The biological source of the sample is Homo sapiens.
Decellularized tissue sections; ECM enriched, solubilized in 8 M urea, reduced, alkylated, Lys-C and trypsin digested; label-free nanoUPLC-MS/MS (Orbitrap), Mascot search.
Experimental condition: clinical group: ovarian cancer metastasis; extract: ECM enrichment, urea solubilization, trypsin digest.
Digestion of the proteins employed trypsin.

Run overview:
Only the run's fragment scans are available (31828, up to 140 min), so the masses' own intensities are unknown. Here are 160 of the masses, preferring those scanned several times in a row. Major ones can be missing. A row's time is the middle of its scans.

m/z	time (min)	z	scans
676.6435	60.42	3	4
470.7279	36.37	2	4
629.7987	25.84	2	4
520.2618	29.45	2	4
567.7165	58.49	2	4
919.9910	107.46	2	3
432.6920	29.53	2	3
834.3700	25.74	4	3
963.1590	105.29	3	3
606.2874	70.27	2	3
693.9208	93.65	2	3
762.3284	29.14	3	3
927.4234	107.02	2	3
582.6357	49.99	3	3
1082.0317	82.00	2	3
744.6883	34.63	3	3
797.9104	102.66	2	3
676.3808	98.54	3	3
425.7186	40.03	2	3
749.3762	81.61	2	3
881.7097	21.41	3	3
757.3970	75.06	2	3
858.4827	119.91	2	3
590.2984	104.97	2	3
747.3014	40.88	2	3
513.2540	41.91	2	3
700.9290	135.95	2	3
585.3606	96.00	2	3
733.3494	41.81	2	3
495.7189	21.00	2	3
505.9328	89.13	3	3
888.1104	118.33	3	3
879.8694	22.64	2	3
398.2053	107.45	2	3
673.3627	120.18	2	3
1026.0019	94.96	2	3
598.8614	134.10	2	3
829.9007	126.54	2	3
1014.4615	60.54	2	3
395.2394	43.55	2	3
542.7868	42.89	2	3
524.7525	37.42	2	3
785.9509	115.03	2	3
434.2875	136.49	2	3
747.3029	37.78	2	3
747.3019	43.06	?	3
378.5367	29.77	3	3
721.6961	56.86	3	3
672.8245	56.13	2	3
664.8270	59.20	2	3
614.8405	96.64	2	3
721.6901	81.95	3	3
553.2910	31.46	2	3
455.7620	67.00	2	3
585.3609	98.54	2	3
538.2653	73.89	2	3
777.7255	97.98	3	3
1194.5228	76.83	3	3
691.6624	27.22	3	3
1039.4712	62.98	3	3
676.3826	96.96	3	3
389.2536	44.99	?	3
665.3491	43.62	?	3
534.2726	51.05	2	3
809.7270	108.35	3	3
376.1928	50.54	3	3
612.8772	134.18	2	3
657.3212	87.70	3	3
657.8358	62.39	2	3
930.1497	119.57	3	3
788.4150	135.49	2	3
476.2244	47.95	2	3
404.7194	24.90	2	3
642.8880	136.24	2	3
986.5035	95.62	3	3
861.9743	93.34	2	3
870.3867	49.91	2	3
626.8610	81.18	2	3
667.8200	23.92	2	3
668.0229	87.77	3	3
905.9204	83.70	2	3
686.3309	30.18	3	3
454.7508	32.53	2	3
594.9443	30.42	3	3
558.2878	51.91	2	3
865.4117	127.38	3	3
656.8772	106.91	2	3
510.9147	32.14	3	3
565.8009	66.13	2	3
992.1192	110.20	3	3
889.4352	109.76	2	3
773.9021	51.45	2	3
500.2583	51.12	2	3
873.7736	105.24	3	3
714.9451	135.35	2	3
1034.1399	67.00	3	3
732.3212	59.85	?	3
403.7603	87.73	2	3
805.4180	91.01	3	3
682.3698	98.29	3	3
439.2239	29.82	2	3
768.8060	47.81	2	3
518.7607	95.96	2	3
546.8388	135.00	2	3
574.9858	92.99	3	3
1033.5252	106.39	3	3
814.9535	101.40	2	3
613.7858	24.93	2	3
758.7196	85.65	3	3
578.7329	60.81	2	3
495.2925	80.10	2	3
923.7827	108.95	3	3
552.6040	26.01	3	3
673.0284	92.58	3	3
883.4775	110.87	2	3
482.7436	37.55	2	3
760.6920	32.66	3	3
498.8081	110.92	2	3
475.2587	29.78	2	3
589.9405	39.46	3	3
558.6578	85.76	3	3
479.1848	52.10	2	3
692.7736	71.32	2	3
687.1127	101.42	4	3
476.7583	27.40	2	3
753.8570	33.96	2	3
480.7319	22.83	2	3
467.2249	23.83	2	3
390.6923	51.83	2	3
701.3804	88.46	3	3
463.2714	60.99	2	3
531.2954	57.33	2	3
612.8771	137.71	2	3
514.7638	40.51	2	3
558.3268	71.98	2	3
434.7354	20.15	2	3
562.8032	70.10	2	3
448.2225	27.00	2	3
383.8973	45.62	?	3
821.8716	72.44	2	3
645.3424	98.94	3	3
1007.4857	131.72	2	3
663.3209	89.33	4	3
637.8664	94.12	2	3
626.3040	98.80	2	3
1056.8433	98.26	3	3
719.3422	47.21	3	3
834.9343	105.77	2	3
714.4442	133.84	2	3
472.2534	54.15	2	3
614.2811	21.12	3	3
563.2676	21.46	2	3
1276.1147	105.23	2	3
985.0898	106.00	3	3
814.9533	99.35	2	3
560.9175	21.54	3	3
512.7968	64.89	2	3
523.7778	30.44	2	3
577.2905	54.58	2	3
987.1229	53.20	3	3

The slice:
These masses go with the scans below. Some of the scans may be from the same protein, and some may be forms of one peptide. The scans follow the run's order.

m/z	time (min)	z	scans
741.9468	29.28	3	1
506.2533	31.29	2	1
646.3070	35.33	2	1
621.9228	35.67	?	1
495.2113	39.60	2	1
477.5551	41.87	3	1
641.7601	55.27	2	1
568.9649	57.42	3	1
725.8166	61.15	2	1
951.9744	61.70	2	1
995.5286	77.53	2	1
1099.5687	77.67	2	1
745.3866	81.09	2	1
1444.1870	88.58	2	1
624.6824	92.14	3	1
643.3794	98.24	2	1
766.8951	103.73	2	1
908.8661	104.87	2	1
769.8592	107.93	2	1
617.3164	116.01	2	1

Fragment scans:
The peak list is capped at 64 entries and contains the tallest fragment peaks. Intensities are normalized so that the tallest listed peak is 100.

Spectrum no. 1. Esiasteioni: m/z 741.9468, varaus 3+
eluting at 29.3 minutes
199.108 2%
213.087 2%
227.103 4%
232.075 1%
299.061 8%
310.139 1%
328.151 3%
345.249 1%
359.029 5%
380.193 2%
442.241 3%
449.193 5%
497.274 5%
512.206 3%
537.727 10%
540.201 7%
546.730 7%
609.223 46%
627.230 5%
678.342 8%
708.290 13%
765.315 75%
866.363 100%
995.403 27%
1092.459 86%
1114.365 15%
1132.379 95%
Best candidate: AC[+57.0215]NGHSETC[+57.0215]DPETGVC[+57.0215]NC[+57.0215]R, 99%
Source protein: Laminin subunit gamma-1 (LAMC1, P11047)
Matched peaks: 199.11 [internal-PE-CO], 213.09 [internal-DP], 227.10 [internal-PE], 232.08 [b_2], 310.14 [internal-PET-H2O], 328.15 [internal-PET], 449.19 [y_3], 512.21 [a_5], 537.73 [y_9-H2O++], 540.20 [b_5], 546.73 [y_9++], 609.22 [y_4], 627.23 [b_6], 708.29 [y_5], 765.32 [y_6], 866.36 [y_7], 995.40 [y_8], 1092.46 [y_9], 1114.37 [b_10-H2O], 1132.38 [b_10]

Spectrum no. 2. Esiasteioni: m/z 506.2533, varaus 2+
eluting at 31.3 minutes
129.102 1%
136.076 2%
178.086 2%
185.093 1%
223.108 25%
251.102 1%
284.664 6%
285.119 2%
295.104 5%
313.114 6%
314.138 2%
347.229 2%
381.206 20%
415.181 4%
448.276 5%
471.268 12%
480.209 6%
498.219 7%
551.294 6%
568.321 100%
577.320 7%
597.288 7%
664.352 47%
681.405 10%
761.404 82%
Best candidate: SYPSETTVK, 99%
Source protein: Laminin subunit gamma-1 (LAMC1, P11047)
Matched peaks: 129.10 [y_1-H2O], 136.08 [Y immonium], 185.09 [internal-PS], 223.11 [a_2], 251.10 [b_2], 347.23 [y_3], 381.21 [y_7++], 415.18 [internal-PSET], 448.28 [y_4], 577.32 [y_5], 664.35 [y_6], 761.40 [y_7]

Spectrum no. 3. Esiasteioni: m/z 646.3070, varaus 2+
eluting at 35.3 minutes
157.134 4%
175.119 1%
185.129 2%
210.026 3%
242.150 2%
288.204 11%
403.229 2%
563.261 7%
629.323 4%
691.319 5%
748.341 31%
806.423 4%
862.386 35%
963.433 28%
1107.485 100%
Best candidate: ALGSTNGQC[+57.0215]DIR, 99%
Source protein: Laminin subunit gamma-1 (LAMC1, P11047)
Matched peaks: 157.13 [a_2], 175.12 [y_1], 185.13 [b_2], 242.15 [b_3], 288.20 [y_2], 403.23 [y_3], 563.26 [y_4], 691.32 [y_5], 748.34 [y_6], 862.39 [y_7], 963.43 [y_8], 1107.49 [y_10]

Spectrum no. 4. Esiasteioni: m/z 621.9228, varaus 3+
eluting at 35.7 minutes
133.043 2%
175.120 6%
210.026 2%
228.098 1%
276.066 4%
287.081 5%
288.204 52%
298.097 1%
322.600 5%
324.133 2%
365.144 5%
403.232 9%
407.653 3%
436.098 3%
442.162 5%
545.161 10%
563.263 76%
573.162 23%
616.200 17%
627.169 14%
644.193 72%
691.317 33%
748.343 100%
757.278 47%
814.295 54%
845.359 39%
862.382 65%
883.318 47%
Relative to scan 3, this peptide measures about 572.15 Da heavier. Shared peaks include that scan's y_1, y_2, y_3, y_4, y_5, y_6 and y_7. Moved by the same mass: scan 3's b_2 to 757.28 (b_6 here), b_3 to 814.30 (b_7 here).
Best candidate: C[+57.0215]DC[+57.0215]HALGSTNGQC[+57.0215]DIR, 99%
Source protein: Laminin subunit gamma-1 (LAMC1, P11047)
Matched peaks: 133.04 [a_1], 175.12 [y_1], 276.07 [b_2], 287.08 [b_4++], 288.20 [y_2], 298.10 [internal-C[+57.0215]H], 322.60 [b_5++], 403.23 [y_3], 407.65 [b_7++], 436.10 [b_3], 442.16 [b_8-H2O++], 545.16 [a_4], 563.26 [y_4], 573.16 [b_4], 616.20 [a_5], 644.19 [b_5], 691.32 [y_5], 748.34 [y_6], 757.28 [b_6], 814.30 [b_7], 845.36 [y_7-NH3], 862.38 [y_7], 883.32 [b_8-H2O]

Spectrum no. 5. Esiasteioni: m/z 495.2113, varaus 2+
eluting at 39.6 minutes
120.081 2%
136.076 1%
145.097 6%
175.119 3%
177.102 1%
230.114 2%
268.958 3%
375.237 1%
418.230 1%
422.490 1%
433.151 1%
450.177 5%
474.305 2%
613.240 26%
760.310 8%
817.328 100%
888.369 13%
Best candidate: TAGFYC[+57.0215]DR, 99%
Source protein: Laminin subunit gamma-1 (LAMC1, P11047)
Matched peaks: 120.08 [F immonium], 136.08 [Y immonium], 145.10 [a_2], 175.12 [y_1], 230.11 [b_3], 433.15 [y_3-NH3], 450.18 [y_3], 613.24 [y_4], 760.31 [y_5], 817.33 [y_6], 888.37 [y_7]

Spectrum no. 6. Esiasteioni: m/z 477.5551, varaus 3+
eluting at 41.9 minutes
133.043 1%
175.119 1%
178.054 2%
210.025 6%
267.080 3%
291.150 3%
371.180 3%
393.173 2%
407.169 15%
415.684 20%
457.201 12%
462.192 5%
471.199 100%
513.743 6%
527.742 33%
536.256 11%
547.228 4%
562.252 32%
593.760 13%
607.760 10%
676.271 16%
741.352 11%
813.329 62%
Best candidate: RTC[+57.0215]EEHQLC[+57.0215]VV, 99%
Source protein: Protein disulfide-isomerase A6 (PDIA6, Q15084)
Matched peaks: 133.04 [C(cam) immonium], 407.17 [b_6++], 462.19 [b_7-H2O++], 471.20 [b_7++], 527.74 [b_8++], 547.23 [b_4], 607.76 [b_9++], 676.27 [b_5], 813.33 [b_6]

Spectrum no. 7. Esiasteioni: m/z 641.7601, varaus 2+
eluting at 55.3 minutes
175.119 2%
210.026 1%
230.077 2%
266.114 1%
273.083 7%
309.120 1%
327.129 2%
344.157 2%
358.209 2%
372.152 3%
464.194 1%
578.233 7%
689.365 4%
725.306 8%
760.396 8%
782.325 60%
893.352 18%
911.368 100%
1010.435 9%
Best candidate: [+43.0058]-DNVEGFNC[+57.0215]ER, 85%
Source protein: Laminin subunit gamma-1 (LAMC1, P11047)
Matched peaks: 175.12 [y_1], 273.08 [b_2], 344.16 [a_3], 372.15 [b_3], 464.19 [y_3], 578.23 [y_4], 725.31 [y_5], 782.33 [y_6], 893.35 [y_7-H2O], 911.37 [y_7], 1010.44 [y_8]

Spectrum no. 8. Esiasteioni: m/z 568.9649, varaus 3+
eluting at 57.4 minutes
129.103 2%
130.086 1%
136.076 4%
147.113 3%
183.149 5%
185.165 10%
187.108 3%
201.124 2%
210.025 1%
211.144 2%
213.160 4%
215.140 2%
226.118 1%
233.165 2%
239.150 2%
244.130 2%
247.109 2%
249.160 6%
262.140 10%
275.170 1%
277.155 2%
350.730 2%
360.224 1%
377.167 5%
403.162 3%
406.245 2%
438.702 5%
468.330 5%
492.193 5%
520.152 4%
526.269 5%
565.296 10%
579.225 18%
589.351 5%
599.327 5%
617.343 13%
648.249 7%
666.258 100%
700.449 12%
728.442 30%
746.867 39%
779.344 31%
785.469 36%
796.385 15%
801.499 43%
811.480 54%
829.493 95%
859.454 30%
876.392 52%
Best candidate: LVVRPYTPISSDDDK, 99%
Source protein: NADH-cytochrome b5 reductase 3 (CYB5R3, P00387)
Matched peaks: 129.10 [y_1-H2O], 130.09 [y_1-NH3], 136.08 [Y immonium], 147.11 [y_1], 183.15 [internal-PI-CO], 185.17 [a_2], 201.12 [internal-IS], 211.14 [internal-PI], 213.16 [b_2], 244.13 [y_2-H2O], 262.14 [y_2], 377.17 [y_3], 406.25 [b_7-H2O++], 438.70 [y_8++], 468.33 [b_4], 492.19 [y_4], 579.23 [y_5], 648.25 [y_6-H2O], 666.26 [y_6], 700.45 [a_6], 728.44 [b_6], 746.87 [y_13++], 779.34 [y_7], 801.50 [a_7], 811.48 [b_7-H2O], 829.49 [b_7], 876.39 [y_8]

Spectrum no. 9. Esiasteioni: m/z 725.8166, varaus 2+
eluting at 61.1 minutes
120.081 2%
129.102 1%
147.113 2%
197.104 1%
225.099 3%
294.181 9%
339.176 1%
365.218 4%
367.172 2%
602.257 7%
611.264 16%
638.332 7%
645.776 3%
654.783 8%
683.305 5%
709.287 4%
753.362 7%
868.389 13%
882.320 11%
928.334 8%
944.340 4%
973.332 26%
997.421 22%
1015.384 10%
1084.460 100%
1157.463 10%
Best candidate: [+43.0058]-VSHSEDDC[+57.0215]LAFK, 85%
Source protein: Complement C3 (C3, P01024)
Matched peaks: 120.08 [F immonium], 129.10 [y_1-H2O], 147.11 [y_1], 197.10 [internal-SH-CO], 225.10 [internal-SH], 294.18 [y_2], 339.18 [a_3], 365.22 [y_3], 367.17 [b_3], 602.26 [y_10-H2O++], 611.26 [y_10++], 638.33 [y_5], 645.78 [y_11-H2O++], 654.78 [y_11++], 753.36 [y_6], 868.39 [y_7], 973.33 [b_8], 997.42 [y_8], 1084.46 [y_9], 1157.46 [b_10]

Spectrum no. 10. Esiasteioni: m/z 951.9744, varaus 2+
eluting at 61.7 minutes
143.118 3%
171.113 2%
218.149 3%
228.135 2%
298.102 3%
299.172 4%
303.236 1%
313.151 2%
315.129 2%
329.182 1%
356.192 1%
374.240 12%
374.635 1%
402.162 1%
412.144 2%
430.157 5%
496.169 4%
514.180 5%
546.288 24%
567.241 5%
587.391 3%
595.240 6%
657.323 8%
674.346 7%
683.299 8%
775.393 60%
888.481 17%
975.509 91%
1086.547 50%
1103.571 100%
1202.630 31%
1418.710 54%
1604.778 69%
Best candidate: AVQGEDTVQSLTQGDGVAK, 99%
Source protein: Complement C3 (C3, P01024)
Matched peaks: 143.12 [a_2], 171.11 [b_2], 218.15 [y_2], 228.14 [internal-VQ], 299.17 [b_3], 315.13 [internal-QGE], 329.18 [internal-TVQ], 356.19 [b_4], 374.24 [y_4], 402.16 [internal-TQGD], 430.16 [internal-QGED], 546.29 [y_6], 657.32 [y_7-NH3], 674.35 [y_7], 683.30 [b_7-H2O], 775.39 [y_8], 888.48 [y_9], 975.51 [y_10], 1086.55 [y_11-NH3], 1103.57 [y_11], 1202.63 [y_12], 1418.71 [y_14], 1604.78 [y_16]

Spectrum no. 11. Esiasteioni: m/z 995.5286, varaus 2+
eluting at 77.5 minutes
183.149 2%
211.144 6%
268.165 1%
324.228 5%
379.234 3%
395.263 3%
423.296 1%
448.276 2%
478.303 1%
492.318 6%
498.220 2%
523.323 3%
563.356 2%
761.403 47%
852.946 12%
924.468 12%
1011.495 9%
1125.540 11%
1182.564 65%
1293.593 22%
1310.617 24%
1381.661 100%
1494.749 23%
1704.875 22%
Best candidate: VSVPLIAQGNSYPSETTVK, 99%
Source protein: Laminin subunit gamma-1 (LAMC1, P11047)
Matched peaks: 183.15 [internal-PL-CO], 211.14 [internal-PL], 268.17 [b_3-H2O], 324.23 [internal-PLI], 395.26 [internal-PLIA], 423.30 [internal-VPLI], 448.28 [y_4], 478.30 [b_5-H2O], 523.32 [internal-PLIAQ], 761.40 [y_7], 852.95 [y_16++], 924.47 [y_8], 1011.50 [y_9], 1125.54 [y_10], 1182.56 [y_11], 1293.59 [y_12-NH3], 1310.62 [y_12], 1381.66 [y_13], 1494.75 [y_14], 1704.88 [y_16]

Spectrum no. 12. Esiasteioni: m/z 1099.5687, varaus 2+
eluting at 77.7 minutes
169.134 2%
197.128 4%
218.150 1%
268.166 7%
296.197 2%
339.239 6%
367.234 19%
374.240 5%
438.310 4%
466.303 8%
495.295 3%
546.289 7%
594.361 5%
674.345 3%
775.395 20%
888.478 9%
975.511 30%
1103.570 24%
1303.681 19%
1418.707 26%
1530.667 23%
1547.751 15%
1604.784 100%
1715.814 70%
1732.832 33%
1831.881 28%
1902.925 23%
Against scan 10, this peptide measures about 295.19 Da heavier. Recurring here: scan 10's y_6, y_7, y_8, y_9, y_10, y_11, y_14 and y_16. Shifted by that mass: scan 10's b_2 to 466.30 (b_5 here), b_3 to 594.36 (b_6 here).
Best candidate: VPVAVQGEDTVQSLTQGDGVAK, 99%
Source protein: Complement C3 (C3, P01024)
Matched peaks: 169.13 [a_2], 197.13 [b_2], 218.15 [y_2], 268.17 [internal-PVA], 296.20 [b_3], 339.24 [a_4], 367.23 [b_4], 374.24 [y_4], 438.31 [a_5], 466.30 [b_5], 495.30 [internal-PVAVQ], 546.29 [y_6], 594.36 [b_6], 674.35 [y_7], 775.40 [y_8], 888.48 [y_9], 975.51 [y_10], 1103.57 [y_11], 1303.68 [y_13], 1418.71 [y_14], 1547.75 [y_15], 1604.78 [y_16], 1715.81 [y_17-NH3], 1732.83 [y_17], 1902.93 [y_19]

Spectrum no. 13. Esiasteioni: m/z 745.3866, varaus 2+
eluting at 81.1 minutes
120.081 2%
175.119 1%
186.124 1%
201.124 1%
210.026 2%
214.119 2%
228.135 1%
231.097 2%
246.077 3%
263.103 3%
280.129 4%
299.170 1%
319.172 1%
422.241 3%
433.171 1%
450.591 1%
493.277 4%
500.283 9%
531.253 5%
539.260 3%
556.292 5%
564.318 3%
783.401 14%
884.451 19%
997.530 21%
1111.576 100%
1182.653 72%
Best candidate: TELRPGETLNVNF, 99%
Source protein: Complement C3 (C3, P01024)
Matched peaks: 120.08 [F immonium], 186.12 [internal-NV-CO], 214.12 [internal-NV], 228.14 [internal-LN], 231.10 [b_2], 263.10 [y_2-NH3], 280.13 [y_2], 319.17 [b_6-NH3++], 500.28 [b_4], 556.29 [b_10++], 783.40 [b_7], 884.45 [b_8], 997.53 [b_9], 1111.58 [b_10]

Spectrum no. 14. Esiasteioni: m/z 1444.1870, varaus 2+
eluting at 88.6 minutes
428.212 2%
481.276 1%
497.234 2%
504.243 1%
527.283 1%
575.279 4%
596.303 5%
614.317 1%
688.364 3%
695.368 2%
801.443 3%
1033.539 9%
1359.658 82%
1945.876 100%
Best candidate: VAAAN[+0.9840]VSVTQPESTGDPNNMTLLAEEAR picked at isotope +1, 55%; else VAAANVSVTQPESTGDPNN[+0.9840]MTLLAEEAR picked at isotope +1, 20%; else VAAANVSVTQPESTGDPN[+0.9840]NMTLLAEEAR picked at isotope +1, 10%
Source protein: Laminin subunit gamma-1 (LAMC1, P11047)
Matched peaks, taking the likeliest candidate: 428.21 [b_5], 504.24 [y_4], 527.28 [b_6], 575.28 [y_5], 596.30 [b_7-H2O], 614.32 [b_7], 688.36 [y_6], 695.37 [b_8-H2O], 801.44 [y_7], 1033.54 [y_9]

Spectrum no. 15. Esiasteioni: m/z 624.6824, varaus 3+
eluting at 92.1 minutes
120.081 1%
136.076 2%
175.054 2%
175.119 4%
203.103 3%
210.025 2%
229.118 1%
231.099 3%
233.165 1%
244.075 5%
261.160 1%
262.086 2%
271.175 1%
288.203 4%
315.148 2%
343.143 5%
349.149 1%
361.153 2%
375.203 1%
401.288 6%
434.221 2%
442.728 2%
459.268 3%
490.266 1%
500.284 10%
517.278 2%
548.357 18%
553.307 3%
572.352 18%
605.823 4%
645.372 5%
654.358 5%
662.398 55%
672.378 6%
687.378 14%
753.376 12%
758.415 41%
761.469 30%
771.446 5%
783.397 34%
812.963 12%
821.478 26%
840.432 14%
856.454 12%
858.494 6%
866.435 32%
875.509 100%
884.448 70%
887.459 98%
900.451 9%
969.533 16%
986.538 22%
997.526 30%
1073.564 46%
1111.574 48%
Compared with scan 13, this peptide measures about 382.27 Da heavier. Shared peaks include scan 13's b_2, b_4, b_7, b_8, b_9 and b_10. Shifted by that mass: scan 13's y_2 to 662.40 (y_5 here).
Best candidate: TELRPGETLNVNFLLR, 99%
Source protein: Complement C3 (C3, P01024)
Matched peaks: 120.08 [F immonium], 175.12 [y_1], 203.10 [a_2], 231.10 [b_2], 233.17 [internal-FL-CO], 261.16 [internal-FL], 271.18 [y_2-NH3], 288.20 [y_2], 375.20 [internal-NFL], 401.29 [y_3], 442.73 [b_8++], 490.27 [b_9-H2O++], 500.28 [b_4], 548.36 [y_4], 605.82 [b_11++], 645.37 [y_5-NH3], 654.36 [b_6], 662.40 [y_5], 761.47 [y_6], 783.40 [b_7], 812.96 [y_14-NH3++], 821.48 [y_14++], 856.45 [a_8], 866.44 [b_8-H2O], 875.51 [y_7], 884.45 [b_8], 969.53 [a_9], 997.53 [b_9], 1111.57 [b_10]

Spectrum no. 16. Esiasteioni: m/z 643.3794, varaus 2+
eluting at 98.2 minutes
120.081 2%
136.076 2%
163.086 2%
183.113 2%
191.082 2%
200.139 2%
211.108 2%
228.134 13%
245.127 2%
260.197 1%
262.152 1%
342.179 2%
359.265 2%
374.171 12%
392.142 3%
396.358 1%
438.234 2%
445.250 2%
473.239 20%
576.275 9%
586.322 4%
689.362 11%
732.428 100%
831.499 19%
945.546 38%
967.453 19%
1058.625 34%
Best candidate: INLNVPFEVIK, 99%
Source protein: GTP:AMP phosphotransferase AK3, mitochondrial (AK3, Q9UIJ7)
Matched peaks: 120.08 [F immonium], 200.14 [a_2], 211.11 [b_2-NH3], 228.13 [b_2], 245.13 [internal-PF], 260.20 [y_2], 342.18 [internal-NLN], 359.27 [y_3], 374.17 [internal-PFE], 438.23 [b_4-NH3], 473.24 [internal-VPFE], 586.32 [internal-PFEVI], 732.43 [y_6], 831.50 [y_7], 945.55 [y_8], 1058.63 [y_9]

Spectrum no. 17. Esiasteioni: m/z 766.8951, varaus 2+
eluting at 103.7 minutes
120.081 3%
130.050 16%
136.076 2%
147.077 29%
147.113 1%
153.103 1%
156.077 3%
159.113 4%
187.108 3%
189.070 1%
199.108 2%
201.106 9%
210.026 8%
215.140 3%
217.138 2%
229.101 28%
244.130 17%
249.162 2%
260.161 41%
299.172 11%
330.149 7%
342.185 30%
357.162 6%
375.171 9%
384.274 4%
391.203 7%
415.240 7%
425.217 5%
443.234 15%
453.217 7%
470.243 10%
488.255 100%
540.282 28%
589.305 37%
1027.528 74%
Best candidate: SVGMIAGGTGITPMLQ, 99%
Source protein: NADH-cytochrome b5 reductase 3 (CYB5R3, P00387)
Matched peaks: 130.05 [y_1-NH3], 147.08 [y_1], 159.11 [a_2], 187.11 [b_2], 189.07 [internal-GM], 199.11 [internal-TP], 201.11 [internal-PM-CO], 215.14 [internal-IT], 229.10 [internal-PM], 244.13 [b_3], 260.16 [y_2], 299.17 [internal-IAGG], 330.15 [internal-TPM], 342.19 [internal-PML], 357.16 [b_4-H2O], 375.17 [b_4], 391.20 [y_3], 443.23 [internal-ITPM], 470.24 [b_5-H2O], 488.26 [b_5], 589.31 [y_5], 1027.53 [b_12-H2O]

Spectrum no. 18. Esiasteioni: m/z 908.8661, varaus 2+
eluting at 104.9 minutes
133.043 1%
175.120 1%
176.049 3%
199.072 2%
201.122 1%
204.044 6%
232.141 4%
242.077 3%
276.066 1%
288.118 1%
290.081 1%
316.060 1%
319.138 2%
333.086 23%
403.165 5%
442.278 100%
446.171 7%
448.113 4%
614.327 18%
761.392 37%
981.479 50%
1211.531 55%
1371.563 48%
Best candidate: [+43.0058]-C[+57.0215]ELC[+57.0215]DDGYFGDPLGR, 90%
Source protein: Laminin subunit gamma-1 (LAMC1, P11047)
Matched peaks: 133.04 [C(cam) immonium], 175.12 [y_1], 176.05 [a_1], 204.04 [b_1], 232.14 [y_2], 276.07 [internal-C[+57.0215]D], 333.09 [b_2], 403.17 [internal-ELC[+57.0215]], 442.28 [y_4], 446.17 [b_3], 448.11 [internal-C[+57.0215]DDG], 614.33 [y_6], 761.39 [y_7], 981.48 [y_9], 1211.53 [y_11], 1371.56 [y_12]

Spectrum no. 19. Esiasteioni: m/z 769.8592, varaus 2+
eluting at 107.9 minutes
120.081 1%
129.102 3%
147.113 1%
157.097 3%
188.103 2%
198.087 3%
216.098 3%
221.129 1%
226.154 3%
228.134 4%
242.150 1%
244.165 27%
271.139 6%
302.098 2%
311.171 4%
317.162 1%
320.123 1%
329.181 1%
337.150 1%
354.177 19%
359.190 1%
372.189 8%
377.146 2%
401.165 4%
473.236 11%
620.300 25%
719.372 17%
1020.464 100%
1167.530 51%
Best candidate: [+43.0058]-LNTFGDEVFNDPK, 90%
Source protein: Laminin subunit gamma-1 (LAMC1, P11047)
Matched peaks: 120.08 [F immonium], 129.10 [a_1], 147.11 [y_1], 157.10 [b_1], 188.10 [internal-NT-CO], 198.09 [internal-NT-H2O], 216.10 [internal-NT], 226.15 [y_2-H2O], 244.17 [y_2], 271.14 [b_2], 302.10 [internal-GDE], 320.12 [internal-FGD], 354.18 [b_3-H2O], 359.19 [y_3], 372.19 [b_3], 377.15 [internal-FND], 401.17 [internal-GDEV], 473.24 [y_4], 620.30 [y_5], 719.37 [y_6], 1020.46 [y_9], 1167.53 [y_10]

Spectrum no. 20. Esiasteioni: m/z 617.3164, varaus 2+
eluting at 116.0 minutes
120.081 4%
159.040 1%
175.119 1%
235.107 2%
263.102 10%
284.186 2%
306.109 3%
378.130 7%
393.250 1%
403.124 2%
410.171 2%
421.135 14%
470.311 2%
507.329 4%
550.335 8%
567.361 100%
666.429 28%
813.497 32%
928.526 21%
Best candidate: [+43.0058]-DFDFVPPVVR, 85%
Source protein: Complement C3 (C3, P01024)
Matched peaks: 120.08 [F immonium], 159.04 [b_1], 175.12 [y_1], 235.11 [internal-FD-CO], 263.10 [internal-FD], 284.19 [y_5++], 306.11 [b_2], 393.25 [internal-VPPV], 403.12 [b_3-H2O], 410.17 [internal-FDF], 421.14 [b_3], 470.31 [y_4], 550.34 [y_5-NH3], 567.36 [y_5], 666.43 [y_6], 813.50 [y_7], 928.53 [y_8]

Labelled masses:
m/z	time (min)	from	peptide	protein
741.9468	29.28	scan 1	AC[+57.0215]NGHSETC[+57.0215]DPETGVC[+57.0215]NC[+57.0215]R	LAMC1
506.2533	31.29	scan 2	SYPSETTVK	LAMC1
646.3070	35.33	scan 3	ALGSTNGQC[+57.0215]DIR	LAMC1
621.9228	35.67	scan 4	C[+57.0215]DC[+57.0215]HALGSTNGQC[+57.0215]DIR	LAMC1
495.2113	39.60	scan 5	TAGFYC[+57.0215]DR	LAMC1
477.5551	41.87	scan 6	RTC[+57.0215]EEHQLC[+57.0215]VV	PDIA6
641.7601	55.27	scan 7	[+43.0058]-DNVEGFNC[+57.0215]ER	LAMC1
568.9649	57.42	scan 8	LVVRPYTPISSDDDK	CYB5R3
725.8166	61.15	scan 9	[+43.0058]-VSHSEDDC[+57.0215]LAFK	C3
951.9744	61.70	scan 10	AVQGEDTVQSLTQGDGVAK	C3
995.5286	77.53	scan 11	VSVPLIAQGNSYPSETTVK	LAMC1
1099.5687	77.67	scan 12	VPVAVQGEDTVQSLTQGDGVAK	C3
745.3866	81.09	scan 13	TELRPGETLNVNF	C3
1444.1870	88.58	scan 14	VAAAN[+0.9840]VSVTQPESTGDPNNMTLLAEEAR picked at isotope +1 (uncertain)	LAMC1
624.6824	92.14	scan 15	TELRPGETLNVNFLLR	C3
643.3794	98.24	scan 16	INLNVPFEVIK	AK3
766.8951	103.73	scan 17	SVGMIAGGTGITPMLQ	CYB5R3
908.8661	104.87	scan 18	[+43.0058]-C[+57.0215]ELC[+57.0215]DDGYFGDPLGR	LAMC1
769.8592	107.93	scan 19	[+43.0058]-LNTFGDEVFNDPK	LAMC1
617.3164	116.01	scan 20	[+43.0058]-DFDFVPPVVR	C3

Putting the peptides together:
- Scans 1, 2, 3, 4, 5, 7, 11, 14, 18 and 19: 10 peptides of Laminin subunit gamma-1 (LAMC1, P11047). These scans cover residues 256-268, 467-476, 604-622, 725-743, 804-818, 856-863, 935-950 and 1157-1184 of its 1609 residues.
- Scans 8 and 17: 2 peptides of NADH-cytochrome b5 reductase 3 (CYB5R3, P00387). These scans cover residues 89-103 and 174-189 of its 301 residues.
- Scans 9, 10, 12, 13, 15 and 20: 6 peptides of Complement C3 (C3, P01024). These scans cover residues 387-408, 463-478, 1245-1254 and 1451-1462 of its 1663 residues.